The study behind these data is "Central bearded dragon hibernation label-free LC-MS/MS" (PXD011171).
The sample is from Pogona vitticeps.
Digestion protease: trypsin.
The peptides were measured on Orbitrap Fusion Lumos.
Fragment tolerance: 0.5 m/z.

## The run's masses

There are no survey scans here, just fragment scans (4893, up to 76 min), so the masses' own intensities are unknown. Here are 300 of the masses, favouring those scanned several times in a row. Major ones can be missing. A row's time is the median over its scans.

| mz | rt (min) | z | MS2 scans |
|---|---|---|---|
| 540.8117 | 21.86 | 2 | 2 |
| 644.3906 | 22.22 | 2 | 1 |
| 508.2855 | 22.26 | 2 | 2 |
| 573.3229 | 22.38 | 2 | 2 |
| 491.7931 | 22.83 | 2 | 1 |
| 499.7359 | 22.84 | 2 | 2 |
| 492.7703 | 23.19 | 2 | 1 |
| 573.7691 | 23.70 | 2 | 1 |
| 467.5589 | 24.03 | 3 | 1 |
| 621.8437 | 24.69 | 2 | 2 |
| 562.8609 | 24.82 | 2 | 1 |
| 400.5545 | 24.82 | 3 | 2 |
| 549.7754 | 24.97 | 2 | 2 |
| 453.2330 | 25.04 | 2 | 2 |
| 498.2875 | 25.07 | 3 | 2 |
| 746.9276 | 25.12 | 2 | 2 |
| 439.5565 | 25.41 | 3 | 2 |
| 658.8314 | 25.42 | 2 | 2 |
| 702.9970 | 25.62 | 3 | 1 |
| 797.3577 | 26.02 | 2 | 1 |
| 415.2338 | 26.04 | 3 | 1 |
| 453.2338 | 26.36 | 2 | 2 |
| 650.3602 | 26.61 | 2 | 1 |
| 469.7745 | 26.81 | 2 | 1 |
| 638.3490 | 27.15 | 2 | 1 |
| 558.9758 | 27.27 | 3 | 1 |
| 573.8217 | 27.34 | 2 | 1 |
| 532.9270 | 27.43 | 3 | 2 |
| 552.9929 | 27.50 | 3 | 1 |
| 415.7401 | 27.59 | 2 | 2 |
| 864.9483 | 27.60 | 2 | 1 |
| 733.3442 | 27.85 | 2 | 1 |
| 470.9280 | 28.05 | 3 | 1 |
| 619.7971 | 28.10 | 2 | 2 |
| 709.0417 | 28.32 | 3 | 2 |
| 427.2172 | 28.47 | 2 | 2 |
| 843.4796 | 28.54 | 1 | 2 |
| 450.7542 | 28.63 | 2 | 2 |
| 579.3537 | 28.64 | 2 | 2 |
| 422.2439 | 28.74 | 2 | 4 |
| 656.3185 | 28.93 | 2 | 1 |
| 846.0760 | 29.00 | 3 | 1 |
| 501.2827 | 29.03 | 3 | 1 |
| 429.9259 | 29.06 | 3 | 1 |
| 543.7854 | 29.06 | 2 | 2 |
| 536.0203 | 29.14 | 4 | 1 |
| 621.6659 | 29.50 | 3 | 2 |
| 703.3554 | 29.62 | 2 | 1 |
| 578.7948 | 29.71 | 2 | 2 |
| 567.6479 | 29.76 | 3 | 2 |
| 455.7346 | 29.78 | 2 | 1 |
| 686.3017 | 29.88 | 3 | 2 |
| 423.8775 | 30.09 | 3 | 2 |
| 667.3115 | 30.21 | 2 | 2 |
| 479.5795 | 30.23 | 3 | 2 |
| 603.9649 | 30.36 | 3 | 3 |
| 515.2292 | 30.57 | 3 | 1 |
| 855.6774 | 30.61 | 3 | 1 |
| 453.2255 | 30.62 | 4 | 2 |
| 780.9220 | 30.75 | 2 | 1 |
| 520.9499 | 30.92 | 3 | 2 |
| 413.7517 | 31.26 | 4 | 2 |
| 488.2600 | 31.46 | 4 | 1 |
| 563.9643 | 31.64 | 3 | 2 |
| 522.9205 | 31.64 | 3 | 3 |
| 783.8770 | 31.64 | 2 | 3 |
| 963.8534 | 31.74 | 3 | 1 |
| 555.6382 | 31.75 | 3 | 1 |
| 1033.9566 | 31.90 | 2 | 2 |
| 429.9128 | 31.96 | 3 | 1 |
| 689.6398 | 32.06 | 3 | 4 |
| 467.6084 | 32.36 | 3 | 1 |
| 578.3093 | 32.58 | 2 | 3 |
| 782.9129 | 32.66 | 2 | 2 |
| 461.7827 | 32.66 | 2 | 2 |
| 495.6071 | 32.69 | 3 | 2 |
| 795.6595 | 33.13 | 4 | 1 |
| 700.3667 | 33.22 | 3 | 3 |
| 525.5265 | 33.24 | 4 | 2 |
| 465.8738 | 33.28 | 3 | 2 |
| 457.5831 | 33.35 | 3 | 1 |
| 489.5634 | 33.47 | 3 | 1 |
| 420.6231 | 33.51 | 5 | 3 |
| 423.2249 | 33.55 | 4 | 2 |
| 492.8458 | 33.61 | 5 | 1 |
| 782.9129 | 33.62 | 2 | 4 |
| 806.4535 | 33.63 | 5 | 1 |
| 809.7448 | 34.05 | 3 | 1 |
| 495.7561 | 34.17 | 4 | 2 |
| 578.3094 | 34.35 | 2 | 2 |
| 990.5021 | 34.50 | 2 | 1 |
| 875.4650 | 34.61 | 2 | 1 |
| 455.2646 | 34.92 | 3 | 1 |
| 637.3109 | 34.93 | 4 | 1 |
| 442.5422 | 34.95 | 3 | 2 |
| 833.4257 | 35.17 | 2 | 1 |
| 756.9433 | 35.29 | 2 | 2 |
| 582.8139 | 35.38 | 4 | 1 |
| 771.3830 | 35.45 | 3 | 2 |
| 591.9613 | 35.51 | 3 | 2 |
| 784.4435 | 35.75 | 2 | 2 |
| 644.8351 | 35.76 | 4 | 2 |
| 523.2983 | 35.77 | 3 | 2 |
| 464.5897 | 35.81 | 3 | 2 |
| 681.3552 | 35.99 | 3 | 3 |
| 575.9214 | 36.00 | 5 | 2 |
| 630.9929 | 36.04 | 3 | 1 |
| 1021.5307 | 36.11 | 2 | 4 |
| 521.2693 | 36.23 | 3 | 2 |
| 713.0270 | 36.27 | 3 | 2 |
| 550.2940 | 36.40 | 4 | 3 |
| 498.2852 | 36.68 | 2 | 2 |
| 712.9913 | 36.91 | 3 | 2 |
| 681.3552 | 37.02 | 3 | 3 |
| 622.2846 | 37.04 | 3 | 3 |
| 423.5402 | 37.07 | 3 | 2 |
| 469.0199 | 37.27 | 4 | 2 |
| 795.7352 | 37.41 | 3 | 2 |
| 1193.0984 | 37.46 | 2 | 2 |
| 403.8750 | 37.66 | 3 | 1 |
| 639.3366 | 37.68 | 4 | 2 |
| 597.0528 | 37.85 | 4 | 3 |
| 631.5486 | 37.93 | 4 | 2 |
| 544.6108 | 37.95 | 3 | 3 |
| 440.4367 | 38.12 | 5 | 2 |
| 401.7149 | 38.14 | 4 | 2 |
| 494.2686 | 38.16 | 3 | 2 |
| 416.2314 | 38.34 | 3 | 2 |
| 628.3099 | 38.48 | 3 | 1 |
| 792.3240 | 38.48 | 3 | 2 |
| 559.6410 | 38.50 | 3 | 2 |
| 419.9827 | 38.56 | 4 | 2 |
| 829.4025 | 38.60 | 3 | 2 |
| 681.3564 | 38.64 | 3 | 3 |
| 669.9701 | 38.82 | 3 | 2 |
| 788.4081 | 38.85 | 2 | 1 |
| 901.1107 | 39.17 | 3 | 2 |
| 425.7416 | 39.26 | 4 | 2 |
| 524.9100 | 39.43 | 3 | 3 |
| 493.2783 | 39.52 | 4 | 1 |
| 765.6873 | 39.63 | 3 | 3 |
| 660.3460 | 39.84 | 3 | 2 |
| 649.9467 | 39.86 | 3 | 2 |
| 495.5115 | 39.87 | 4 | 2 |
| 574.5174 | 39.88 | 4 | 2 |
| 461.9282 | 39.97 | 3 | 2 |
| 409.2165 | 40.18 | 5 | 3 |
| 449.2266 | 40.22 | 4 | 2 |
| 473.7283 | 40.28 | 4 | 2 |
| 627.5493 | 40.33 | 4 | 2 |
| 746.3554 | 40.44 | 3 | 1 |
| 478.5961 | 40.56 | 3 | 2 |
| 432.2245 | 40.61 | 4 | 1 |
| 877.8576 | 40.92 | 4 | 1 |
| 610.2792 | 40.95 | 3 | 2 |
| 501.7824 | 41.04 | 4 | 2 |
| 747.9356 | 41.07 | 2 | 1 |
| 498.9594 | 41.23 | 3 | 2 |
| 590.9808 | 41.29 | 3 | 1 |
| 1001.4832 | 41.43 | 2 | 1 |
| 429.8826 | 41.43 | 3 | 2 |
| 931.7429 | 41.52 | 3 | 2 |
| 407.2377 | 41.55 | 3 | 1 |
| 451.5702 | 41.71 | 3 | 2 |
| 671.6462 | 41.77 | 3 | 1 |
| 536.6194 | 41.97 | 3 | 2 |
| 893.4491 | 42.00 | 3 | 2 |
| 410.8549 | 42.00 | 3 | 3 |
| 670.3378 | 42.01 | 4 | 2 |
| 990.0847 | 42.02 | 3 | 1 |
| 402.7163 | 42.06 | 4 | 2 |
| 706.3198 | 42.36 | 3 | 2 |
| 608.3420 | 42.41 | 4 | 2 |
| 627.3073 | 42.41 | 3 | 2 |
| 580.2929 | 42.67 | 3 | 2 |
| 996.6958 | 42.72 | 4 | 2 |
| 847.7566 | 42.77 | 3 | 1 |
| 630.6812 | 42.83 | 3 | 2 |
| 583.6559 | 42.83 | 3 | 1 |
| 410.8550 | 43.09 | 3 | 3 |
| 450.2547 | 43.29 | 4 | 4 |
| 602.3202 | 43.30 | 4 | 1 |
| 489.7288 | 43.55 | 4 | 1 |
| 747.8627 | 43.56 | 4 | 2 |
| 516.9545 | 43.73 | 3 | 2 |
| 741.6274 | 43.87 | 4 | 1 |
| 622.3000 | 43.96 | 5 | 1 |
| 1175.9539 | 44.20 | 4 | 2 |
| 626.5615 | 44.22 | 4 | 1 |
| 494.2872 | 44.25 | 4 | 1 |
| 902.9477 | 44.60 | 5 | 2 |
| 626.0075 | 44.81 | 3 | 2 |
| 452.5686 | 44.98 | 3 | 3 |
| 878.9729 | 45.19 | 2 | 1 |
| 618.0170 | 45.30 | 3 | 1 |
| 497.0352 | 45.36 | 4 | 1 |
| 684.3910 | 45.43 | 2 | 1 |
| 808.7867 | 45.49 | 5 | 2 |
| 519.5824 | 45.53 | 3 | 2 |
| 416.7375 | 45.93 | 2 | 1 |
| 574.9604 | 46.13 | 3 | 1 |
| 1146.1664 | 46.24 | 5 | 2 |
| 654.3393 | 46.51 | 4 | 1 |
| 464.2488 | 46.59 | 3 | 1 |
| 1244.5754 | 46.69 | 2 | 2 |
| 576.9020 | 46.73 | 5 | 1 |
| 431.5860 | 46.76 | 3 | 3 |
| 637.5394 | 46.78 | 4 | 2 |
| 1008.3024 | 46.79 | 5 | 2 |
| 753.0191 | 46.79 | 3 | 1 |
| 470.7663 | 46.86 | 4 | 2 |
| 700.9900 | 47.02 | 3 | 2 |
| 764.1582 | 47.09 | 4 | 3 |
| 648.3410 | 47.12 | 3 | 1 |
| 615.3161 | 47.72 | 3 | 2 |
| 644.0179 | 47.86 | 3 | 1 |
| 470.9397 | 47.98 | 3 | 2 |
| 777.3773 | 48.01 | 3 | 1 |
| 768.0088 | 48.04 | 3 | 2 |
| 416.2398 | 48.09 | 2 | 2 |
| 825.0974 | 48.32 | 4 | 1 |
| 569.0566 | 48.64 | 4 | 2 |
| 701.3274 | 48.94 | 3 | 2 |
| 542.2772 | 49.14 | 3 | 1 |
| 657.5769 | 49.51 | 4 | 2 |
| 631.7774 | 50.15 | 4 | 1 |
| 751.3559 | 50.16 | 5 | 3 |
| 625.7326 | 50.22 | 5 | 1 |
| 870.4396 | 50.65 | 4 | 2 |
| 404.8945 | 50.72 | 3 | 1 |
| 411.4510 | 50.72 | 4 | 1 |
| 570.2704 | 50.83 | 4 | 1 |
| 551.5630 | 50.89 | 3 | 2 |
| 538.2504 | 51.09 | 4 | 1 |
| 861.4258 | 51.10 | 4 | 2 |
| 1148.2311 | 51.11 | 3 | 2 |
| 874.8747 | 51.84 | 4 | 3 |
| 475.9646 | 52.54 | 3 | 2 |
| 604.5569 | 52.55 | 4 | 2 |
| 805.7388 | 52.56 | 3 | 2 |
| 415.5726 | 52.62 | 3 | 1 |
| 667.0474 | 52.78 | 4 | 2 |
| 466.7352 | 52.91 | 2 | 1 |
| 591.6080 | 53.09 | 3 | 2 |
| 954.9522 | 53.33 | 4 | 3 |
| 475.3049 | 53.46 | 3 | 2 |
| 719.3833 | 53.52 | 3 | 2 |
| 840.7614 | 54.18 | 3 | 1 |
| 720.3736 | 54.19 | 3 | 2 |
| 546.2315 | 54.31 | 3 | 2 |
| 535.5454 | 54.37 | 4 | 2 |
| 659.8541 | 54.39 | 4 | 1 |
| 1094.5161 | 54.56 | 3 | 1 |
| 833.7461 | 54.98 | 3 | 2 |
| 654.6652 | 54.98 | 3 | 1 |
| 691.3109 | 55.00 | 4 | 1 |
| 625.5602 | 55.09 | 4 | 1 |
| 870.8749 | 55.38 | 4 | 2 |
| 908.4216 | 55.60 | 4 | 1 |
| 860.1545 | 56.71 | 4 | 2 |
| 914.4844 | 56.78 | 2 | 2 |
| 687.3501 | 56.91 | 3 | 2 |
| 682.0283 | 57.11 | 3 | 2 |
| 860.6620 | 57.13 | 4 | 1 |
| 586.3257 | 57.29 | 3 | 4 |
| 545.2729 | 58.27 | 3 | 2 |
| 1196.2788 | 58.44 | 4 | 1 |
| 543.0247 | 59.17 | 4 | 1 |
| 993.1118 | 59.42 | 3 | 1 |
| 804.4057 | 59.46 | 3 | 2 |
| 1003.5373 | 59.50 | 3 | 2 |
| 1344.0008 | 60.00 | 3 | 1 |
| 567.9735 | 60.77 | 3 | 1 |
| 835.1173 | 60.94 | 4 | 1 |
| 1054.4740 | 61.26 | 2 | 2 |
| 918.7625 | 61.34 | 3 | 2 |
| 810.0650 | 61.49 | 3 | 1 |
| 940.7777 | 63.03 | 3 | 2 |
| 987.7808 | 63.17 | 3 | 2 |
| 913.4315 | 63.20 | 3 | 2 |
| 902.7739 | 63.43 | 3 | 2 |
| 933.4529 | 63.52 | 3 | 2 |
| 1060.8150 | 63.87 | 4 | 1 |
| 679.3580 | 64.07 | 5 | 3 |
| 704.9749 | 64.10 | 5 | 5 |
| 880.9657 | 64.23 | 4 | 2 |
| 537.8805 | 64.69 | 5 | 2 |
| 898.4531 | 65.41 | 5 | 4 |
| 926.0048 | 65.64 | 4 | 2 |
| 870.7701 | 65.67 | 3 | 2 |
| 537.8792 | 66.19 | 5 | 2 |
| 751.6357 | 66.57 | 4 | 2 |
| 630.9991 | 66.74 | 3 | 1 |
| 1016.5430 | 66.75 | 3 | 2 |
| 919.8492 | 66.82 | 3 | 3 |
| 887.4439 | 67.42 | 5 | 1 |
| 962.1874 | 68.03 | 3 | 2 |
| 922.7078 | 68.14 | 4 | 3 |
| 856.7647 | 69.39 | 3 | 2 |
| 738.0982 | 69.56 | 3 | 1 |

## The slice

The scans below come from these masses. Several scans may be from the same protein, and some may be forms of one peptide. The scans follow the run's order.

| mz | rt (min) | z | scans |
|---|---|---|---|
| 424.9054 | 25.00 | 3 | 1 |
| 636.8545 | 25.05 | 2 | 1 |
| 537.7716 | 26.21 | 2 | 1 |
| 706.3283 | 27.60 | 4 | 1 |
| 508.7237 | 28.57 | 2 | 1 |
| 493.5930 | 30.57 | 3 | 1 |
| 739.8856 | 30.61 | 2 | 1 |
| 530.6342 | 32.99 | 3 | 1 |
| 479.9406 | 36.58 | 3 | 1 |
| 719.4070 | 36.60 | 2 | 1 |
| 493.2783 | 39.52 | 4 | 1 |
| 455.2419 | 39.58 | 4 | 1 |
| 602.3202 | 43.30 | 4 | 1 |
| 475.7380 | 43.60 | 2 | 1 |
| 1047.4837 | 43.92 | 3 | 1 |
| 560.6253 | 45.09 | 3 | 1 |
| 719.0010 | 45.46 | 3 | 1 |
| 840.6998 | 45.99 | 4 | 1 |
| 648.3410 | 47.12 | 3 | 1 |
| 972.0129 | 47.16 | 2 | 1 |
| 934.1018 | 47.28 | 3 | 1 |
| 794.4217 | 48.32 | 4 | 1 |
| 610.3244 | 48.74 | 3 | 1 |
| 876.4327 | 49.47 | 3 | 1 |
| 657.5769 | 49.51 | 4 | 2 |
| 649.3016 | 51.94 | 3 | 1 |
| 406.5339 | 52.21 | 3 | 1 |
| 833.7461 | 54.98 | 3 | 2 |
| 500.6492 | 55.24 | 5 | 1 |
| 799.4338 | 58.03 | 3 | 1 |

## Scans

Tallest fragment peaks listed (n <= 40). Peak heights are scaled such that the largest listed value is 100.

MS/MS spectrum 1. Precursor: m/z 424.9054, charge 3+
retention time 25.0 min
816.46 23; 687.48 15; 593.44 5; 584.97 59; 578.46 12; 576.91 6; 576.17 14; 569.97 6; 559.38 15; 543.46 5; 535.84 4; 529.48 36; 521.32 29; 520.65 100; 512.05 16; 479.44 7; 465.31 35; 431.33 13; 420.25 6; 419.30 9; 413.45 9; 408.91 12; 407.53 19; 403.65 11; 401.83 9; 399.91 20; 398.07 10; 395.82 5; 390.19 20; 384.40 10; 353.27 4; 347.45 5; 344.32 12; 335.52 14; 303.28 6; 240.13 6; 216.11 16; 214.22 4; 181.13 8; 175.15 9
Assigned peaks: {"y1 +R": 175.15, "y2 +K": 303.28, "y3 +Q": 431.33, "y4 +K": 559.38, "y5 +Q": 687.48, "y6 +E": 816.46, "y6^2": 408.91, "y7^2 +L": 465.31, "y8^2 +Q": 529.48, "y8^3": 353.27, "y9^2 +Q": 593.44, "b2 +SQ": 216.11, "y6-H2O^2": 399.91, "y5^2 or b3": 344.32, "precursor-H2O^3": 419.30}
Proposed peptide: SQQLEQKQKR
Confidence: very high, 99%
From: MAP7 domain-containing protein 2 isoform X1 (MAP7D2, A0ABM5FYB8)

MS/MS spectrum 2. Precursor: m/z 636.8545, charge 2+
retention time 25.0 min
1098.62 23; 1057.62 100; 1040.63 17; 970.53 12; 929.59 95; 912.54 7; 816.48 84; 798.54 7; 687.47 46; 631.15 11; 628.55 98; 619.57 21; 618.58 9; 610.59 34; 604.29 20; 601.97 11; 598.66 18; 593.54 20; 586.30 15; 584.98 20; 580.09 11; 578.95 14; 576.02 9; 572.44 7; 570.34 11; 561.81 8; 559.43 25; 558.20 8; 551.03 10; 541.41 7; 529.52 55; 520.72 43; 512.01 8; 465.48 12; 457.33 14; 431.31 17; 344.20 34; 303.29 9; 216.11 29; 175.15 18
The same neutral mass as scan 1, at another charge and at about the same time. The peaks in common include scan 1's y2, y3, y4, y5, y6, y7^2, y8^2 and y9^2.
Assigned peaks: {"y1 +R": 175.15, "y2 +K": 303.29, "y3 +Q": 431.31, "y4 +K": 559.43, "y5 +Q": 687.47, "y6 +E": 816.48, "y7 +L": 929.59, "y7^2": 465.48, "y8 +Q": 1057.62, "y8^2": 529.52, "y9^2 +Q": 593.54, "b2 +SQ": 216.11, "b3 +Q": 344.20, "b4 +L": 457.33, "b5 +E": 586.30, "b8 +QKQ": 970.53, "b9 +K": 1098.62, "y4-H2O": 541.41, "y6-H2O": 798.54, "y7-NH3": 912.54, "y8-NH3": 1040.63, "a5": 558.20}
Proposed peptide: SQQLEQKQKR
Confidence: very high, 99%
From: MAP7 domain-containing protein 2 isoform X1 (MAP7D2, A0ABM5FYB8)

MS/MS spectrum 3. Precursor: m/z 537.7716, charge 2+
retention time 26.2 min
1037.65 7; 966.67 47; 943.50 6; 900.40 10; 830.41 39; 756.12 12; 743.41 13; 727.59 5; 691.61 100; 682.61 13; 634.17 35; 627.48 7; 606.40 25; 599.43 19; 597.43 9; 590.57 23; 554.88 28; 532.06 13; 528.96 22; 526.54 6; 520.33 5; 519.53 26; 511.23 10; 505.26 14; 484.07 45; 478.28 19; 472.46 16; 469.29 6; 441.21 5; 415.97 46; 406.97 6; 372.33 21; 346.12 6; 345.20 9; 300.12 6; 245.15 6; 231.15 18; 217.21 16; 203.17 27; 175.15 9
Assigned peaks: {"y1 +R": 175.15, "y4 +STD": 478.28, "y5 +K": 606.40, "y6 +H": 743.41, "y6^2": 372.33, "y7 +S": 830.41, "y7^2": 415.97, "y8 +L": 943.50, "y8^2": 472.46, "b2 +ML": 245.15, "b4 +SH": 469.29, "b5 +K": 597.43, "b8 +STD": 900.40, "y7-H2O^2": 406.97, "a2": 217.21, "a4": 441.21, "precursor-H2O^2": 528.96}
Proposed peptide: MLSHKSTDR
Confidence: very high, 99%
From: Dihydrolipoyl dehydrogenase (DLD, A0A6J0SFW3)

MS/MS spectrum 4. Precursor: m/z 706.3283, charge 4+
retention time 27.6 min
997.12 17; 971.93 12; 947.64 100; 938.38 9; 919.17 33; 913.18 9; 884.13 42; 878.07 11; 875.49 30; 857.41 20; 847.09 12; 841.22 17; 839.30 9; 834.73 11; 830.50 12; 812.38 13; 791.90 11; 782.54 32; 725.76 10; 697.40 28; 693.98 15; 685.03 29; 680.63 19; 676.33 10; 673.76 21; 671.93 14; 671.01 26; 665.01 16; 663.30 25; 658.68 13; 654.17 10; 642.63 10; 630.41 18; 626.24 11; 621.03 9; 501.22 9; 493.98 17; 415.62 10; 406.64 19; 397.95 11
Assigned peaks: {"y5": 501.22, "y15^2": 782.54, "y16^2 +E": 847.09, "y17^2 +G": 875.49, "y18^2 +S": 919.17, "y19^2 +G": 947.64, "y20^2 +V": 997.12, "b8": 830.50, "b10^2 +VG": 493.98, "b14^2": 673.76, "b8-H2O": 812.38, "b14-H2O^2 or y20^3": 665.01}
Proposed peptide: SRTHSSSSVGSGESSQTRSQSSNPGEAK
Confidence: high, 90%
From: Protein NDRG3 isoform X1 (NDRG3, A0A6J0ST60)

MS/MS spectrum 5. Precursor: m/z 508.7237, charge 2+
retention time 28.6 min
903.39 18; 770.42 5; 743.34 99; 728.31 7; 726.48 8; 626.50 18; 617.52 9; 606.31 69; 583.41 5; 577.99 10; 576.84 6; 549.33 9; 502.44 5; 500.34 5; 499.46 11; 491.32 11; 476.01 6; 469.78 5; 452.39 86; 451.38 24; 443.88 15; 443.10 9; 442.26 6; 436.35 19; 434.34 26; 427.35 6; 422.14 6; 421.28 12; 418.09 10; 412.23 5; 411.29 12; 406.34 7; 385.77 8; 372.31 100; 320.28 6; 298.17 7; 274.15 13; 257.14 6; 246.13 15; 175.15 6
Assigned peaks: {"y1 +R": 175.15, "y3 +VC[+57.0215]": 434.34, "y4 +D": 549.33, "y5 +G": 606.31, "y6 +H": 743.34, "y6^2": 372.31, "y7 +C[+57.0215]": 903.39, "y7^2": 452.39, "b2 +IC[+57.0215]": 274.15, "b3 +H": 411.29, "b5 +GD": 583.41, "y6-NH3": 726.48, "b2-NH3": 257.14, "a2": 246.13}
Proposed peptide: IC[+57.0215]HGDVC[+57.0215]R
Confidence: very high, 99%
From: Complement C3 (C3, A0ABM5FQH8)

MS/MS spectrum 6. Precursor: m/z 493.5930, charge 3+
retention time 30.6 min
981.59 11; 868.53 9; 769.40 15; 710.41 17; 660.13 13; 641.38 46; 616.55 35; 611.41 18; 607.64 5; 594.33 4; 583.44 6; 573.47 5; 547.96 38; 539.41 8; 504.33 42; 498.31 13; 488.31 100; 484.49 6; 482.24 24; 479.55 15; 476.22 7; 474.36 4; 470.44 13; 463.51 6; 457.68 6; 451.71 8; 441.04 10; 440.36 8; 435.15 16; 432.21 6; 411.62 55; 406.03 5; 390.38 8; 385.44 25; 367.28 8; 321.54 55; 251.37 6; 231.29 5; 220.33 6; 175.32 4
Assigned peaks: {"y1 +R": 175.32, "y3 +QS": 390.38, "y4 +N": 504.33, "y5 +H": 641.38, "y5^2": 321.54, "y6 +K": 769.40, "y6^2": 385.44, "y7 +V": 868.53, "y7^2": 435.15, "y8 +L": 981.59, "y9^2 +L": 547.96, "y10^2 +H": 616.55, "y10^3": 411.62, "y11^2 +S": 660.13, "y11^3": 440.36, "b4": 498.31, "b5 +L": 611.41, "b6 +V": 710.41, "b8^2 +KH": 488.31, "y10-H2O^2": 607.64, "b3-H2O": 367.28, "b5-NH3": 594.33, "b8-H2O^2": 479.55, "a5": 583.44}
Proposed peptide: C[+57.0215]SHLLVKHNQSR
Confidence: very high, 99%
From: Peptidyl-prolyl cis-trans isomerase (PIN1, A0A6J0SEX4)

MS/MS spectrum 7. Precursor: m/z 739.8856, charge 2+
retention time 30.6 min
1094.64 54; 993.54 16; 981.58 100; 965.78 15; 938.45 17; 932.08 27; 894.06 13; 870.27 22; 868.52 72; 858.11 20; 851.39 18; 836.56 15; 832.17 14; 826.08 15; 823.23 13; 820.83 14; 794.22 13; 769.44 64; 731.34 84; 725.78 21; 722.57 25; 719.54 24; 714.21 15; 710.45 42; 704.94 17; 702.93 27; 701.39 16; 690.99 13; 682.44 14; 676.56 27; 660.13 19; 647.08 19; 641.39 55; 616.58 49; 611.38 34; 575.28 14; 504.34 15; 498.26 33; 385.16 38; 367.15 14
Same neutral mass as scan 6, in a different charge state and at about the same time. Shared peaks include scan 6's b6, y4, y5, y6, y7, y8, y10^2 and y11^2.
Assigned peaks: {"y4": 504.34, "y5 +H": 641.39, "y6 +K": 769.44, "y7 +V": 868.52, "y8 +L": 981.58, "y9 +L": 1094.64, "y10^2 +H": 616.58, "y11^2 +S": 660.13, "b3 +C[+57.0215]SH": 385.16, "b4 +L": 498.26, "b5 +L": 611.38, "b6 +V": 710.45, "b3-H2O": 367.15, "a6": 682.44, "precursor-H2O^2": 731.34}
Proposed peptide: C[+57.0215]SHLLVKHNQSR
Confidence: very high, 99%
From: Peptidyl-prolyl cis-trans isomerase (PIN1, A0A6J0SEX4)

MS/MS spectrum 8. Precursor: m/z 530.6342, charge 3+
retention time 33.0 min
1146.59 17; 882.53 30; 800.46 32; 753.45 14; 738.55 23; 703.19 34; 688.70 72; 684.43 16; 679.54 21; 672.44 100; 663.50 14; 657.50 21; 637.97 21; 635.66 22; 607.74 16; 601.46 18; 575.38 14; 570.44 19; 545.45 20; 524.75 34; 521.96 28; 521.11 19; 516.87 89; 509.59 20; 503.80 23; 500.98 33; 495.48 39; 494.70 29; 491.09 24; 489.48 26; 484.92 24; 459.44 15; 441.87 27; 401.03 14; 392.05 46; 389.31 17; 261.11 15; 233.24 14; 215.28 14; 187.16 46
Assigned peaks: {"y5": 570.44, "y6 +S": 657.50, "y8 +PQ": 882.53, "y8^2": 441.87, "y10 +TY": 1146.59, "y11^2 +K": 637.97, "y12^2 +T": 688.70, "b2 +TI": 215.28, "b5 +TKT": 545.45, "y12-H2O^2": 679.54, "a2": 187.16, "precursor-H2O^3": 524.75}
Proposed peptide: TITKTYPQSPKTPK
Confidence: very high, 99%
From: MAP7 domain-containing protein 2 isoform X1 (MAP7D2, A0ABM5FYB8)

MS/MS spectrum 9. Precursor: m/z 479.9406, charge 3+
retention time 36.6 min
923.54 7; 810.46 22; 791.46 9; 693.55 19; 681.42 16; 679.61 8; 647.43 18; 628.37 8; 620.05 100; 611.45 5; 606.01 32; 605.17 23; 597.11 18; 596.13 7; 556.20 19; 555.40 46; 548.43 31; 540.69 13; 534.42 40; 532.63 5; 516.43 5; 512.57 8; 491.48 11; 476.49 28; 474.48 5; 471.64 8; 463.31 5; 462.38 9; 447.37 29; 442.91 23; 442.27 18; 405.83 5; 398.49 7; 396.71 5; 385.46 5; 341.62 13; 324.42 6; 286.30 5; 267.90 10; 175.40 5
Assigned peaks: {"y4": 491.48, "y5 +G": 548.43, "y6 +V": 647.43, "y6^2": 324.42, "y7 +Y": 810.46, "y7^2": 405.83, "y8 +L": 923.54, "y8^2": 462.38, "y9^3 +V": 341.62, "y10^2 +G": 540.69, "y11^2 +E": 605.17, "b6": 628.37, "b7 +Y": 791.46, "b9^2 +VG": 474.48, "b6-NH3": 611.45}
Proposed peptide: TKEGVLYVGSKTR
Confidence: very high, 99%
From: Beta-synuclein (SNCB, A0ABM5FKZ3)

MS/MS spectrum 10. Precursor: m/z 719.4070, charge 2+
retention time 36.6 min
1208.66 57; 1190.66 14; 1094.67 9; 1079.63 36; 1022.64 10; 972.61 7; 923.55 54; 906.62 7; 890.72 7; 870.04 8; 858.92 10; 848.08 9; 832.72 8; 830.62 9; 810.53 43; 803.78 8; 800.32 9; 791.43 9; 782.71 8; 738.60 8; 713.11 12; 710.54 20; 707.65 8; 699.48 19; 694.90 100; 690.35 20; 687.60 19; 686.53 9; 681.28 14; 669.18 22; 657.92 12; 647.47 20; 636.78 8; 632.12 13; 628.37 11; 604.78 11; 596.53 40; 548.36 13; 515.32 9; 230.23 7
Same neutral mass as scan 9, in a different charge state and at about the same time. Shared peaks include scan 9's b6, b7, y5, y6, y7, y8 and y11^2.
Assigned peaks: {"y5": 548.36, "y6 +V": 647.47, "y7 +Y": 810.53, "y8 +L": 923.55, "y9 +V": 1022.64, "y10 +G": 1079.63, "y11 +E": 1208.66, "y11^2": 604.78, "y12^2 +K": 669.18, "b2 +TK": 230.23, "b5 +EGV": 515.32, "b6 +L": 628.37, "b7 +Y": 791.43, "b8 +V": 890.72, "y8-NH3": 906.62, "y11-H2O": 1190.66, "precursor-H2O^2": 710.54}
Proposed peptide: TKEGVLYVGSKTR
Confidence: very high, 99%
From: Beta-synuclein (SNCB, A0ABM5FKZ3)

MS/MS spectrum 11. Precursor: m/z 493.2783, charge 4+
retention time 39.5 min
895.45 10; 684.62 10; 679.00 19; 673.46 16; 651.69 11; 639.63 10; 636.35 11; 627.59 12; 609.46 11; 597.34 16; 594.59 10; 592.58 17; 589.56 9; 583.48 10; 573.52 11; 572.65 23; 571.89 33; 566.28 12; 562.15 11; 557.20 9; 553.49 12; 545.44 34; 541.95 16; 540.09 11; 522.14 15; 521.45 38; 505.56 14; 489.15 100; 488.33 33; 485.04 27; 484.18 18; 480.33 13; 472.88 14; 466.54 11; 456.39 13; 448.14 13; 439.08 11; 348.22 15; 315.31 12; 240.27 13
Assigned peaks: {"y4": 448.14, "y5 +P": 545.44, "y6 +K": 673.46, "y9^2 +SAL": 472.88, "y10^2 +P": 521.45, "y10^3": 348.22, "y11^2 +T": 571.89, "y12^2 +E": 636.35, "b10^2": 557.20, "precursor-H2O^4": 489.15}
Proposed peptide: QQSINKETPSALKPSITK
Confidence: very high, 99%
From: Ras/Rap GTPase-activating protein SynGAP isoform X7 (SYNGAP1, A0ABM5FCW4)

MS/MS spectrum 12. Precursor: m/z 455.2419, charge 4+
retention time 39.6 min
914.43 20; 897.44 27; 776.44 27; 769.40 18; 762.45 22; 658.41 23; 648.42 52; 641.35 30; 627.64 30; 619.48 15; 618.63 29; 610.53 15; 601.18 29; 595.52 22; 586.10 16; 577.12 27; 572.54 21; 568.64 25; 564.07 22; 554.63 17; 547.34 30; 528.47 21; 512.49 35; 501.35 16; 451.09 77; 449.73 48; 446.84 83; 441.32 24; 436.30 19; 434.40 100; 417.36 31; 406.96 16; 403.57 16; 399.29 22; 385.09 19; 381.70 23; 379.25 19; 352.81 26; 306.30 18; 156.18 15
Assigned peaks: {"y2 +MR": 306.30, "y3 +Q": 434.40, "y4 +I": 547.34, "y5 +T": 648.42, "y6 +Q": 776.44, "y13^3": 564.07, "b5": 658.41, "b7 +QQ": 914.43, "b9^2 +KQ": 586.10, "b3-NH3": 399.29, "b5-NH3": 641.35, "b6-NH3": 769.40, "b7-NH3": 897.44, "b10-H2O^2": 627.64, "a4": 501.35, "precursor-H2O^4": 451.09}
Proposed peptide: QMRLEQQKQTIQMR
Confidence: very high, 99%
From: Hepatocyte growth factor-regulated tyrosine kinase substrate (HGS, A0A6J0VAB6)

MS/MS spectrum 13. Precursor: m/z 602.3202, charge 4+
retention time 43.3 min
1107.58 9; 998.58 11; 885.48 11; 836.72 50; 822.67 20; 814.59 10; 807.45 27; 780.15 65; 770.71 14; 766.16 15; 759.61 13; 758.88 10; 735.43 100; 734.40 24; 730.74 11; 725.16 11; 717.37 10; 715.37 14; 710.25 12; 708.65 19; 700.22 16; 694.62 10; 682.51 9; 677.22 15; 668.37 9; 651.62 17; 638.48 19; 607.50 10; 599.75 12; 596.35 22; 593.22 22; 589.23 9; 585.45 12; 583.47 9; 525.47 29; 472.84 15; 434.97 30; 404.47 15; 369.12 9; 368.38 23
Assigned peaks: {"y5": 525.47, "y6 +L": 638.48, "y7 +P": 735.43, "y7^2": 368.38, "b9": 1107.58, "b11^2 +PP": 651.62, "b11^3": 434.97, "b12^2 +P": 700.22, "b13^2 +C[+57.0215]": 780.15, "b14^2 +L": 836.72}
Proposed peptide: YTEISKRTQPPPC[+57.0215]LPLGPSHK
Confidence: high, 90%
From: NADH dehydrogenase [ubiquinone] 1 alpha subcomplex subunit 7 (NDUFA7, A0A6J0SJM1)

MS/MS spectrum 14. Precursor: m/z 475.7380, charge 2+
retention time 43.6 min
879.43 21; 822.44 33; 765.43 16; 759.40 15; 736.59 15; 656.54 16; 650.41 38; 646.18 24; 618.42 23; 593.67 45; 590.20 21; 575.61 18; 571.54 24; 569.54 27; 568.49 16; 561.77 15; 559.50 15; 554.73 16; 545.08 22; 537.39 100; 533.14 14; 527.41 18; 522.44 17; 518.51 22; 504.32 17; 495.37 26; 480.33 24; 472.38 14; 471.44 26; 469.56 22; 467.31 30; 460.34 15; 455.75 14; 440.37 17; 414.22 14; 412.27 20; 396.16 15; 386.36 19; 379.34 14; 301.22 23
Assigned peaks: {"y3 +FGR": 379.34, "y4 +T": 480.33, "y5 +G": 537.39, "y6 +L": 650.41, "y7 +D": 765.43, "y8 +G": 822.44, "y9 +G": 879.43, "y9^2": 440.37, "b4": 301.22, "b5 +L": 414.22, "b5-H2O": 396.16}
Proposed peptide: AGGDLGTFGR
Confidence: very high, 99%
From: Peptidyl-prolyl cis-trans isomerase (PIN1, A0A6J0SEX4)

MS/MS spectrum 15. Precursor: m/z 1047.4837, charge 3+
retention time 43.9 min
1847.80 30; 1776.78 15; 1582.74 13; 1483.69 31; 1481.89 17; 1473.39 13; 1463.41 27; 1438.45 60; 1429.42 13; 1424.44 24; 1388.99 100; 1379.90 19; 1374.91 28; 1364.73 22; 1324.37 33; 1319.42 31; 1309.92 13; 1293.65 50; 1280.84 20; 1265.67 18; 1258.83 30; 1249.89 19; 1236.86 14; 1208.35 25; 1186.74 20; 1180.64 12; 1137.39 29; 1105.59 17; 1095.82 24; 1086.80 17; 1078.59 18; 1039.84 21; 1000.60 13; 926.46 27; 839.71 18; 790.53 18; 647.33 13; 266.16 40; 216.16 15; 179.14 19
Assigned peaks: {"y1 +C[+57.0215]": 179.14, "y2 +S": 266.16, "y11": 1265.67, "y12 +V": 1364.73, "y17": 1847.80, "y25^2": 1319.42, "y28^2 +SSN": 1463.41, "b2 +SQ": 216.16, "b12": 1180.64, "b13 +I": 1293.65, "b13^2": 647.33, "b18": 1776.78, "b22^2": 1095.82, "b24^2 +PQ": 1208.35, "b25^2 +T": 1258.83, "b25^3": 839.71, "b26^2 +M": 1324.37, "b27^2 +E": 1388.99, "b27^3": 926.46, "b28^2 +V": 1438.45, "b29^2 +S": 1481.89, "y19-H2O^2": 1000.60, "b11-H2O": 1105.59, "b22-H2O^2": 1086.80, "b25-H2O^2": 1249.89, "b27-H2O^2": 1379.90, "b28-H2O^2": 1429.42}
Proposed peptide: SQSSNPGEAKHGIPEAADVRGTPQTMEVSC[+57.0215]
Confidence: high, 90%
From: Protein NDRG3 isoform X1 (NDRG3, A0A6J0ST60)

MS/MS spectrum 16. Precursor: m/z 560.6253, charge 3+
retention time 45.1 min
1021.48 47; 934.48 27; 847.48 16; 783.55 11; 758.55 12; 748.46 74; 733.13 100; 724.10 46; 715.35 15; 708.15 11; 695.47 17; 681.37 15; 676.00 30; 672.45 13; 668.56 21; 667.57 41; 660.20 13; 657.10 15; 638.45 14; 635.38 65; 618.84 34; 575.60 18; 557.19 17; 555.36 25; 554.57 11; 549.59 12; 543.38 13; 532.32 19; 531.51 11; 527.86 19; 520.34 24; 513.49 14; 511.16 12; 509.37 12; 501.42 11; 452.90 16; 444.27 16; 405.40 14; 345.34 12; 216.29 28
Assigned peaks: {"y3 +MVR": 405.40, "y4 +D": 520.34, "y5 +D": 635.38, "y6 +L": 748.46, "y7 +V": 847.48, "y8 +S": 934.48, "y9 +S": 1021.48, "y10^2 +K": 575.60, "y11^2 +S": 618.84, "y13^2 +EV": 733.13, "b2 +SK": 216.29, "b3 +E": 345.34, "b4 +V": 444.27, "b12^2": 638.45, "y13-H2O^2": 724.10}
Proposed peptide: SKEVSKSSVLDDMVR
Confidence: very high, 99%
From: inositol-3-phosphate synthase (ISYNA1, A0ABM5ELC1)

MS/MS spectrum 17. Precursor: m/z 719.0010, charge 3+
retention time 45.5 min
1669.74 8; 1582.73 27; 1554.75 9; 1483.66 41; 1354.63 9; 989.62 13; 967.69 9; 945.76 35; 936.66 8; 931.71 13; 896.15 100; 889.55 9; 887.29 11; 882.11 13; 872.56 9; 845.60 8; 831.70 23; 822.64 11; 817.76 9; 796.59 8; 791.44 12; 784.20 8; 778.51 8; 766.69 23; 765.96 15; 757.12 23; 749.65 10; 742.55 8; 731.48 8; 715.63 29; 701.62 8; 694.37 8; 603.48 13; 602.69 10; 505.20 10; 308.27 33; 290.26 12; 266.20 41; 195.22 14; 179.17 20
Relative to scan 15, this peptide measures about 985.45 Da lighter. Recurring here: that scan's y1 and y2. Shifted by that mass, divided by the ion's charge: that scan's b12 to 195.22 (b2 here), b13 to 308.27 (b3 here), b18 to 791.44 (b8 here), b22^2 to 602.69 (b12^2 here), b24^2 to 715.63 (b14^2 here).
Assigned peaks: {"y1 +C[+57.0215]": 179.17, "y2 +S": 266.20, "b2 +HG": 195.22, "b3 +I": 308.27, "b8": 791.44, "b12^2": 602.69, "b14^2 +PQ": 715.63, "b15^2 +T": 765.96, "b16^2 +M": 831.70, "b17^2 +E": 896.15, "b18^2 +V": 945.76, "y13-H2O^2": 731.48, "b3-H2O": 290.26, "b9-H2O": 872.56, "b15-H2O^2": 757.12, "b16-H2O^2": 822.64, "b17-H2O^2": 887.29, "b18-H2O^2": 936.66}
Proposed peptide: HGIPEAADVRGTPQTMEVSC[+57.0215]
Confidence: very high, 99%
From: Protein NDRG3 isoform X1 (NDRG3, A0A6J0ST60)

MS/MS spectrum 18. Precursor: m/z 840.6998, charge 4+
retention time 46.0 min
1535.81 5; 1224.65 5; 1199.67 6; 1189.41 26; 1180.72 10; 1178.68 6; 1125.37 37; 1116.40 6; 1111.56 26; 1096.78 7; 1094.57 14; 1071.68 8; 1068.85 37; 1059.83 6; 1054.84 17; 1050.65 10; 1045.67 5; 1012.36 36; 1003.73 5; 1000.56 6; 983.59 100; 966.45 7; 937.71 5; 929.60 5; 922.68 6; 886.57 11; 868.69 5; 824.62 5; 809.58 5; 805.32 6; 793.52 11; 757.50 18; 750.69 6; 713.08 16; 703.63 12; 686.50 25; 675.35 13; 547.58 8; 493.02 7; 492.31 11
Assigned peaks: {"y6": 686.50, "y7 +A": 757.50, "y8 +E": 886.57, "y9 +P": 983.59, "y9^2": 492.31, "y10 +Q": 1111.56, "y11 +L": 1224.65, "b9": 929.60, "b10 +A": 1000.56, "b11 +A": 1071.68, "b12 +Q": 1199.67, "b20^2": 1012.36, "b20^3": 675.35, "b21^2 +L": 1068.85, "b22^2 +L": 1125.37, "b23^2 +Q": 1189.41, "b23^3": 793.52, "y9-NH3": 966.45, "y10-NH3": 1094.57, "b8-H2O": 824.62, "b21-H2O^2": 1059.83, "b22-H2O^2": 1116.40, "b14^2 or b21^3": 713.08}
Proposed peptide: GKSQQLTVSAAQKPRPSSGNLLQPEAPYGPPR
Confidence: high, 90%
From: Ras/Rap GTPase-activating protein SynGAP isoform X7 (SYNGAP1, A0ABM5FCW4)

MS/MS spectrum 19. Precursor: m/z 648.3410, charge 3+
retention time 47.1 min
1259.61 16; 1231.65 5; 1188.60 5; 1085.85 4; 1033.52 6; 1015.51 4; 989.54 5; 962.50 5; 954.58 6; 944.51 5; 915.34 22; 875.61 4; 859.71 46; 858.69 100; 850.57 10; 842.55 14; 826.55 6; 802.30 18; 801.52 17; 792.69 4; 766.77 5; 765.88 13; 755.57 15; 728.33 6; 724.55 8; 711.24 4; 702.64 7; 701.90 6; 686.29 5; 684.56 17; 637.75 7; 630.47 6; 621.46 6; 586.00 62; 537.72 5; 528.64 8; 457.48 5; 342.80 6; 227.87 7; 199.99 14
Assigned peaks: {"y4": 457.48, "y7 +VGA": 684.56, "y7^2": 342.80, "y8 +A": 755.57, "y9 +S": 842.55, "y10 +F": 989.54, "y12^2 +RQ": 637.75, "y13^2 +E": 701.90, "y14^2 +Q": 765.88, "y15^2 +A": 801.52, "y16^2 +D": 858.69, "y17^2 +L": 915.34, "b7": 826.55, "b8 +Q": 954.58, "b10 +FS": 1188.60, "b11 +A": 1259.61, "b11^2": 630.47, "y15-H2O^2": 792.69, "b10-H2O^2": 586.00, "b11-H2O^2": 621.46}
Proposed peptide: LLDAQERQFSAVGAANPR
Confidence: very high, 99%
From: Ras/Rap GTPase-activating protein SynGAP isoform X7 (SYNGAP1, A0ABM5FCW4)

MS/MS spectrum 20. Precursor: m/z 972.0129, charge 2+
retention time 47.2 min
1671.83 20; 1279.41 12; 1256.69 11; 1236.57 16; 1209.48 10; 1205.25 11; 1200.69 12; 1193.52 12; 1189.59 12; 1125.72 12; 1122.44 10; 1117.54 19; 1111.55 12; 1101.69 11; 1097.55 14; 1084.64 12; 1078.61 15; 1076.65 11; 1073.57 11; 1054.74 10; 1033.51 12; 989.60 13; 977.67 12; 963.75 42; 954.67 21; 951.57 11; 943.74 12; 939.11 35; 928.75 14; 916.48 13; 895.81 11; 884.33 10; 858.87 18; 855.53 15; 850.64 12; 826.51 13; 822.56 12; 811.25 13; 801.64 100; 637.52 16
Same neutral mass as scan 19, in a different charge state and at about the same time. Recurring here: that scan's b7, b8, y10, y12^2 and y15^2.
Assigned peaks: {"y10": 989.60, "y11 +Q": 1117.54, "y12^2 +R": 637.52, "y15^2 +AQE": 801.64, "b7": 826.51, "b8 +Q": 954.67, "b9 +F": 1101.69, "b16": 1671.83, "y12-NH3": 1256.69, "b9-NH3": 1084.64}
Proposed peptide: LLDAQERQFSAVGAANPR
Confidence: high, 90%
From: Ras/Rap GTPase-activating protein SynGAP isoform X7 (SYNGAP1, A0ABM5FCW4)

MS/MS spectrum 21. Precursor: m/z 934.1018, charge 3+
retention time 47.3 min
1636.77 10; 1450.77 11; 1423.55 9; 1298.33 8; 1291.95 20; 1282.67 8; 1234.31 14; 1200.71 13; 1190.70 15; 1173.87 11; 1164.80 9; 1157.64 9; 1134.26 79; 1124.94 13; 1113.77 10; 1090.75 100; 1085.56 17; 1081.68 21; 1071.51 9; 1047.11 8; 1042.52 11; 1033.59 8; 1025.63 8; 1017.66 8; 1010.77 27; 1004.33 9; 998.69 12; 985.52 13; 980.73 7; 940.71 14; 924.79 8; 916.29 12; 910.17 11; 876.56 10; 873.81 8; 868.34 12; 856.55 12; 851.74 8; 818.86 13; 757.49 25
Assigned peaks: {"y6": 757.49, "y7 +V": 856.55, "y8 +E": 985.52, "y9 +K": 1113.77, "y10 +S": 1200.71, "y12 +SY": 1450.77, "y14 +GE": 1636.77, "y14^2": 818.86, "y15^2 +D": 876.56, "y17^2 +DE": 998.69, "y19^2 +PS": 1090.75, "y20^2 +S": 1134.26, "y21^2 +L": 1190.70, "y22^2 +S": 1234.31, "y23^2 +D": 1291.95, "y19-H2O^2": 1081.68, "y23-H2O^2": 1282.67}
Proposed peptide: FADSLSPSDEDGESYSKEVPEVEKR
Confidence: very high, 99%
From: Proenkephalin-A (PENK, A0A6J0V8T0)

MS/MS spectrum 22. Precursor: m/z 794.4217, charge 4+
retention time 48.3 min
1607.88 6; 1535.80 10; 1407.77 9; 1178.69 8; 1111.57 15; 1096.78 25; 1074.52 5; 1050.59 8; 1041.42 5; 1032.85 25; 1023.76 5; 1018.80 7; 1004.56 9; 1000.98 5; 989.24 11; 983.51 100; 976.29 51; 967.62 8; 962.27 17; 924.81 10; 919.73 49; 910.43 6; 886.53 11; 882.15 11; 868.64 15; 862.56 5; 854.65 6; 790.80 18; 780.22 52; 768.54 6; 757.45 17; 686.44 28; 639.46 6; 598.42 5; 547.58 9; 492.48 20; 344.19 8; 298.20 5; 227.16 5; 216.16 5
Relative to scan 18, this peptide measures about 185.11 Da lighter. Recurring here: scan 18's y6, y7, y9, y9^2 and y10. Shifted by that mass, divided by the ion's charge: scan 18's b20^2 to 919.73 (b18^2 here), b21^2 to 976.29 (b19^2 here), b22^2 to 1032.85 (b20^2 here), b23^2 to 1096.78 (b21^2 here).
Assigned peaks: {"y6": 686.44, "y7 +A": 757.45, "y9 +PE": 983.51, "y9^2": 492.48, "y10 +Q": 1111.57, "b2 +SQ": 216.16, "b3 +Q": 344.19, "b15^2": 790.80, "b17^2 +SG": 862.56, "b18^2 +N": 919.73, "b19^2 +L": 976.29, "b20^2 +L": 1032.85, "b21^2 +Q": 1096.78, "b29^3": 1000.98, "b6-H2O": 639.46, "b18-H2O^2": 910.43, "b20-H2O^2": 1023.76, "b9-H2O or y8-H2O": 868.64, "y8 or b9": 886.53, "y29-NH3^2 or y29-H2O^2": 1535.80}
Proposed peptide: SQQLTVSAAQKPRPSSGNLLQPEAPYGPPR
Confidence: high, 90%
From: Ras/Rap GTPase-activating protein SynGAP isoform X7 (SYNGAP1, A0ABM5FCW4)

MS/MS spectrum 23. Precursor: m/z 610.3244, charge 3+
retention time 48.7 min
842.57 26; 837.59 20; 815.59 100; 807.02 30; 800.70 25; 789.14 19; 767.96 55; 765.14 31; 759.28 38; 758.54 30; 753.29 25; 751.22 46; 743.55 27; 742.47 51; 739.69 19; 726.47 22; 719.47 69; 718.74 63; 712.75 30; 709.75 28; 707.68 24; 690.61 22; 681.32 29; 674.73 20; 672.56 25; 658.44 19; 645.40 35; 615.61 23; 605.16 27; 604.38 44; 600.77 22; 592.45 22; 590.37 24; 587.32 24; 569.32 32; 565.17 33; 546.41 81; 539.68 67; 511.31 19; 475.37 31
Assigned peaks: {"y7": 842.57, "y12^2": 672.56, "y14^2 +NA": 765.14, "y15^2 +T": 815.59, "precursor-H2O^3": 604.38}
Proposed peptide: AKTNADTDGLVKMLSHK
Confidence: high, 90%
From: Dihydrolipoyl dehydrogenase (DLD, A0A6J0SFW3)

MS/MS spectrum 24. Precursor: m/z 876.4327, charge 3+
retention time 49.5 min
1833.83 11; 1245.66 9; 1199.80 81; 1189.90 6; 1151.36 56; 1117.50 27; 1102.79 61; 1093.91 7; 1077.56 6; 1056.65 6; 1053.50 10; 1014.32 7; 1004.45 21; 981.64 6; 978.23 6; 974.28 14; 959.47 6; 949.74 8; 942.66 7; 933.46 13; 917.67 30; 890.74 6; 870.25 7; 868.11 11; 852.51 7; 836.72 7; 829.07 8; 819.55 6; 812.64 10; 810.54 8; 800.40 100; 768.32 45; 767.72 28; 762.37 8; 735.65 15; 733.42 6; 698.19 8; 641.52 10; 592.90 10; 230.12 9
Assigned peaks: {"y5": 762.37, "y7 +GN": 933.46, "y8 +A": 1004.45, "y9 +L": 1117.50, "y16": 1833.83, "y16^2": 917.67, "y17^2 +L": 974.28, "y19^2 +PC[+57.0215]": 1102.79, "y20^2 +P": 1151.36, "y20^3": 767.72, "y21^2 +P": 1199.80, "y21^3": 800.40, "b2 +TQ": 230.12, "y12^2 or y19^3": 735.65, "b15^2 or y14^2": 812.64, "y10 or b12": 1245.66}
Proposed peptide: TQPPPC[+57.0215]LPLGPSHKLAGNYYC[+57.0215]TR
Confidence: very high, 99%
From: NADH dehydrogenase [ubiquinone] 1 alpha subcomplex subunit 7 (NDUFA7, A0A6J0SJM1)

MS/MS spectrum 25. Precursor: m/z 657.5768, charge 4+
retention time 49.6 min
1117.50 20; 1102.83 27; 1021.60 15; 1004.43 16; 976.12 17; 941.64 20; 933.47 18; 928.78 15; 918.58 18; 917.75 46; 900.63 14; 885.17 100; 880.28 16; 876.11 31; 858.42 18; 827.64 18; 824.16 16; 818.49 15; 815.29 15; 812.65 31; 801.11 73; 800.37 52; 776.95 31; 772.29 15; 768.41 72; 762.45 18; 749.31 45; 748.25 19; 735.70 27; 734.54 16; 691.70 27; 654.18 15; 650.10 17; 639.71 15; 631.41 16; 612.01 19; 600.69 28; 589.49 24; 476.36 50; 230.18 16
The same neutral mass as scan 24, at another charge and at about the same time. Shared peaks include scan 24's b2, y5, y8, y9, y16^2, y19^2 and y21^3.
Assigned peaks: {"y5": 762.45, "y8 +AGN": 1004.43, "y9 +L": 1117.50, "y16^2": 917.75, "y16^3": 612.01, "y17^3 +L": 650.10, "y19^2 +PC[+57.0215]": 1102.83, "y21^3 +PP": 800.37, "b2 +TQ": 230.18, "b22^3": 818.49, "y6-H2O": 858.42, "y11^2 or b13^2": 691.70, "y12^2 or y19^3": 735.70, "y14^2 or b15^2": 812.65, "y6 or b17^2": 876.11, "y7 or b18^2": 933.47}
Proposed peptide: TQPPPC[+57.0215]LPLGPSHKLAGNYYC[+57.0215]TR
Confidence: very high, 99%
From: NADH dehydrogenase [ubiquinone] 1 alpha subcomplex subunit 7 (NDUFA7, A0A6J0SJM1)

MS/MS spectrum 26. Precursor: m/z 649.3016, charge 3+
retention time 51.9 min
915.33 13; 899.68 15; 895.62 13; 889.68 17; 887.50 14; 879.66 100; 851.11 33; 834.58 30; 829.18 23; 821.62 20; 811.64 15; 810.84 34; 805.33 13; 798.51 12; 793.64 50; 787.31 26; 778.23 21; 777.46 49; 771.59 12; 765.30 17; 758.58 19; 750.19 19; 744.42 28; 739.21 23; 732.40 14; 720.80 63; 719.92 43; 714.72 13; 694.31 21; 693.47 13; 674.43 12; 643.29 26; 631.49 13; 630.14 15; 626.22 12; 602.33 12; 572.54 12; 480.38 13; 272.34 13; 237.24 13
Assigned peaks: {"y2 +PR": 272.34, "y11^2": 719.92, "y12^2 +F": 793.64, "y13^2 +D": 851.11, "y14^2 +G": 879.66, "b12-H2O^2": 720.80}
Proposed peptide: STGDFPYIYEERSEPR
Confidence: high, 85%
Other candidates: none of these (very low, 15%)
From: Gastrin-releasing peptide (GRP, A0A6J0UIU1)

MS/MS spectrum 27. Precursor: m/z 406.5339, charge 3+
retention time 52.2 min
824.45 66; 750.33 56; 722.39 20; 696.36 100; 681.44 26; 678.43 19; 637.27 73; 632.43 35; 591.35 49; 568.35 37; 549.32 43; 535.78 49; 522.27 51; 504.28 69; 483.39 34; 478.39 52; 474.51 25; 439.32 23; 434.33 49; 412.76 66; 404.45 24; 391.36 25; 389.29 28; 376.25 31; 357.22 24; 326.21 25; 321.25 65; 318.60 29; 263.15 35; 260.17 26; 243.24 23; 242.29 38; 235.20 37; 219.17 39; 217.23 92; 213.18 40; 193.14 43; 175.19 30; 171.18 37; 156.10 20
Assigned peaks: {"y2 +SS": 193.14, "y3 +K": 321.25, "y4 +I": 434.33, "y5 +D": 549.32, "y6 +F": 696.36, "y7 +K": 824.45, "y7^2": 412.76, "y8^2 +M": 478.39, "y9^2 +D": 535.78, "b2 +FD": 263.15, "b4 +MK": 522.27, "y6-H2O": 678.43, "b5-H2O^2": 326.21, "a2": 235.20, "b4-H2O or b8-H2O^2": 504.28}
Proposed peptide: FDMKFDIKSS
Confidence: very high, 99%
From: Sodium/potassium-transporting ATPase subunit beta (ATP1B1, A0A6J0SW05)

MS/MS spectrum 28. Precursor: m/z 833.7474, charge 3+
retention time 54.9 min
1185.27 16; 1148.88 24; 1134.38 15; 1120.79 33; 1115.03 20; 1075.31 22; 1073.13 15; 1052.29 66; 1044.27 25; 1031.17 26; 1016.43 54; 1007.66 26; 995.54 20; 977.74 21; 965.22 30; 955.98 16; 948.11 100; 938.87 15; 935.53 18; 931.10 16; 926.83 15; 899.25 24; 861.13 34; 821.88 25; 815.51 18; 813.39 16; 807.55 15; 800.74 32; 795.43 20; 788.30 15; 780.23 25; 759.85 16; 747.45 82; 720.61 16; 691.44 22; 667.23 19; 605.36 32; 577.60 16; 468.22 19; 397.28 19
Assigned peaks: {"y8": 807.55, "y10 +EA": 1007.66, "y13^2 +AFR": 691.44, "y18^2": 948.11, "y19^2 +H": 1016.43, "y20^2 +A": 1052.29, "y21^2 +H": 1120.79, "b3 +VC[+57.0215]H": 397.28, "b4 +A": 468.22, "b5 +H": 605.36, "b20^2": 1075.31, "b21^2 +F": 1148.88}
Proposed peptide: VC[+57.0215]HAHPTVSEAFREANLAASFGK
Confidence: very high, 99%
From: Dihydrolipoyl dehydrogenase (DLD, A0A6J0SFW3)

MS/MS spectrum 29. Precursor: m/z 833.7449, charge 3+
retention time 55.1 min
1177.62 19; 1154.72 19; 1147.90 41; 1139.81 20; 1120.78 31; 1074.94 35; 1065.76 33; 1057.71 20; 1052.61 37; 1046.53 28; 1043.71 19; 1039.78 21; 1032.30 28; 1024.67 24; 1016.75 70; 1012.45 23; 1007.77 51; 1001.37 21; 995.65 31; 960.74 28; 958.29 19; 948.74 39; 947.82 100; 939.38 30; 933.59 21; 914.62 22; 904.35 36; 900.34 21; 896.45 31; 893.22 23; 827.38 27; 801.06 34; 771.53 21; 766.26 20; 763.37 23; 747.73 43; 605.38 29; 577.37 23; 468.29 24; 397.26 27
Same precursor as scan 28 and at about the same time. Shared peaks include scan 28's b3, b4, b5, b20^2, y10, y18^2, y19^2 and y21^2.
Assigned peaks: {"y10": 1007.77, "y18^2": 947.82, "y19^2 +H": 1016.75, "y21^2 +HA": 1120.78, "y22^3 +C[+57.0215]": 801.06, "b3 +VC[+57.0215]H": 397.26, "b4 +A": 468.29, "b5 +H": 605.38, "b16^2": 904.35, "b17^2 +L": 960.74, "b20^2 +AAS": 1074.94, "b21^3 +F": 766.26, "b21-H2O^2": 1139.81, "a5": 577.37}
Proposed peptide: VC[+57.0215]HAHPTVSEAFREANLAASFGK
Confidence: high, 90%
From: Dihydrolipoyl dehydrogenase (DLD, A0A6J0SFW3)

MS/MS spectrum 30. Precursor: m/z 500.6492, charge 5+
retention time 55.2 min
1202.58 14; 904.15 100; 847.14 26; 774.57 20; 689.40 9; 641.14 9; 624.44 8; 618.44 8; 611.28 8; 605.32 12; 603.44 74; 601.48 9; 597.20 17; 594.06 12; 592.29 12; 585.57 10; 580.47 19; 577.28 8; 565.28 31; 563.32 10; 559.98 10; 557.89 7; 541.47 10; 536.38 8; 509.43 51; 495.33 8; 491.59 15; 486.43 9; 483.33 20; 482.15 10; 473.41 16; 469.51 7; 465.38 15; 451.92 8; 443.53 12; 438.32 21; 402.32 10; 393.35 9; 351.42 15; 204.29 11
Assigned peaks: {"y2 +GK": 204.29, "y3 +F": 351.42, "y4 +S": 438.32, "y5 +A": 509.43, "y6 +A": 580.47, "b5": 605.32, "b7^2 +PT": 402.32, "b8^2 +V": 451.92, "b9^2 +S": 495.33, "b10^2 +E": 559.98, "b14^3": 541.47, "b15^2 +A": 847.14, "b15^3": 565.28, "b16^2 +N": 904.15, "b16^3": 603.44, "b17^3 +L": 641.14}
Proposed peptide: VC[+57.0215]HAHPTVSEAFREANLAASFGK
Confidence: very high, 99%
From: Dihydrolipoyl dehydrogenase (DLD, A0A6J0SFW3)

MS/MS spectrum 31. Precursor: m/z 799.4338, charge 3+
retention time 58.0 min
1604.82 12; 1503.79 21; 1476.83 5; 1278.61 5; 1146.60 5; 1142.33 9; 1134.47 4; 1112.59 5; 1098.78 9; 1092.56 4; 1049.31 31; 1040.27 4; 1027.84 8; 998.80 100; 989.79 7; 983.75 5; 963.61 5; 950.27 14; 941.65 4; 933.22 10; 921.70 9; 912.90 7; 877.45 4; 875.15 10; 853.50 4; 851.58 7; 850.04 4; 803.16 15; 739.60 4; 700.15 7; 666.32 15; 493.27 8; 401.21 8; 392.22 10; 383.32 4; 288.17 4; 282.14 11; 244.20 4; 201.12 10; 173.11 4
Assigned peaks: {"y3 +PYL": 392.22, "y8": 963.61, "y9 +E": 1092.56, "y10 +W": 1278.61, "y12 +PK": 1503.79, "y15^2 +PQL": 921.70, "y16^2 +G": 950.27, "y17^2 +P": 998.80, "y17^3": 666.32, "y18^2 +T": 1049.31, "y19^2 +V": 1098.78, "y20^2 +S": 1142.33, "b2 +LS": 201.12, "b4 +VT": 401.21, "y18-H2O^2": 1040.27, "b3-H2O": 282.14, "b4-H2O": 383.32, "a2": 173.11}
Proposed peptide: LSVTPGPQLPKWELSKDQPYL
Confidence: very high, 99%
From: NADH dehydrogenase [ubiquinone] 1 alpha subcomplex subunit 7 (NDUFA7, A0A6J0SJM1)

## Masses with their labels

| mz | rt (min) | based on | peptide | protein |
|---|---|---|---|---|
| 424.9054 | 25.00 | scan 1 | SQQLEQKQKR | MAP7D2 |
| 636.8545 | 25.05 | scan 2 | SQQLEQKQKR | MAP7D2 |
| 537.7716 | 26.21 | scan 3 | MLSHKSTDR | DLD |
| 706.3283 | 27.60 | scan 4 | SRTHSSSSVGSGESSQTRSQSSNPGEAK | NDRG3 |
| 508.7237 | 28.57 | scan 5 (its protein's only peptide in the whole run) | IC[+57.0215]HGDVC[+57.0215]R | Complement C3 (A0ABM5FQH8) (rests on one peptide) |
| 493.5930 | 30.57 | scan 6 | C[+57.0215]SHLLVKHNQSR | PIN1 |
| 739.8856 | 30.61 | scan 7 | C[+57.0215]SHLLVKHNQSR | PIN1 |
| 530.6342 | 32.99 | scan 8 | TITKTYPQSPKTPK | MAP7D2 |
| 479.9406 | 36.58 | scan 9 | TKEGVLYVGSKTR | SNCB |
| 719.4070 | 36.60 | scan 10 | TKEGVLYVGSKTR | SNCB |
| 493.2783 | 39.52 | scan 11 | QQSINKETPSALKPSITK | SYNGAP1 |
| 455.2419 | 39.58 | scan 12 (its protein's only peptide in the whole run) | QMRLEQQKQTIQMR | HGS (rests on one peptide) |
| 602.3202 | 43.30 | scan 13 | YTEISKRTQPPPC[+57.0215]LPLGPSHK | NDUFA7 |
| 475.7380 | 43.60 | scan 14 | AGGDLGTFGR | PIN1 |
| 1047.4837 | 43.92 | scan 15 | SQSSNPGEAKHGIPEAADVRGTPQTMEVSC[+57.0215] | NDRG3 |
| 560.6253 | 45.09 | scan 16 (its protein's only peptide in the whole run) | SKEVSKSSVLDDMVR | ISYNA1 (rests on one peptide) |
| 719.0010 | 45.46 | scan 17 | HGIPEAADVRGTPQTMEVSC[+57.0215] | NDRG3 |
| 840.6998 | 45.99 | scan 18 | GKSQQLTVSAAQKPRPSSGNLLQPEAPYGPPR | SYNGAP1 |
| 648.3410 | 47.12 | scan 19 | LLDAQERQFSAVGAANPR | SYNGAP1 |
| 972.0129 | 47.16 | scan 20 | LLDAQERQFSAVGAANPR | SYNGAP1 |
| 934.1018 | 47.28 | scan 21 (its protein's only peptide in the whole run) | FADSLSPSDEDGESYSKEVPEVEKR | PENK (rests on one peptide) |
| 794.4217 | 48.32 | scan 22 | SQQLTVSAAQKPRPSSGNLLQPEAPYGPPR | SYNGAP1 |
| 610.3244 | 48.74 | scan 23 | AKTNADTDGLVKMLSHK | DLD |
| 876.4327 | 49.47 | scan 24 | TQPPPC[+57.0215]LPLGPSHKLAGNYYC[+57.0215]TR | NDUFA7 |
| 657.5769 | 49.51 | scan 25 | TQPPPC[+57.0215]LPLGPSHKLAGNYYC[+57.0215]TR | NDUFA7 |
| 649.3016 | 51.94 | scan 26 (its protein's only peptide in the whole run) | STGDFPYIYEERSEPR | GRP (rests on one peptide) |
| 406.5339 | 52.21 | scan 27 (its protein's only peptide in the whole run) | FDMKFDIKSS | ATP1B1 (rests on one peptide) |
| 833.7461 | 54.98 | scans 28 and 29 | VC[+57.0215]HAHPTVSEAFREANLAASFGK | DLD |
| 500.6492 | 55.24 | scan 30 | VC[+57.0215]HAHPTVSEAFREANLAASFGK | DLD |
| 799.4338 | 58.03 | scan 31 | LSVTPGPQLPKWELSKDQPYL | NDUFA7 |

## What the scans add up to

- Scans 1, 2 and 8: 2 peptides of MAP7 domain-containing protein 2 isoform X1 (MAP7D2, A0ABM5FYB8). These scans cover residues 141-150 and 370-383 of its 785 residues.
- Scans 3, 23, 28, 29 and 30: 3 peptides of Dihydrolipoyl dehydrogenase (DLD, A0A6J0SFW3). These scans cover residues 428-448 and 482-504 of its 508 residues.
- Scans 4, 15 and 17: 3 peptides of Protein NDRG3 isoform X1 (NDRG3, A0A6J0ST60). These scans cover residues 340-387 of its 387 residues.
- Scans 6, 7 and 14: 2 peptides of Peptidyl-prolyl cis-trans isomerase (PIN1, A0A6J0SEX4). These scans cover residues 53-64 and 114-123 of its 159 residues.
- Scans 11, 18, 19, 20 and 22: 4 peptides of Ras/Rap GTPase-activating protein SynGAP isoform X7 (SYNGAP1, A0ABM5FCW4). These scans cover residues 997-1028, 1031-1048 and 1203-1220 of its 1258 residues.
- Scans 13, 24, 25 and 31: 3 peptides of NADH dehydrogenase [ubiquinone] 1 alpha subcomplex subunit 7 (NDUFA7, A0A6J0SJM1). These scans cover residues 28-57 and 93-113 of its 113 residues.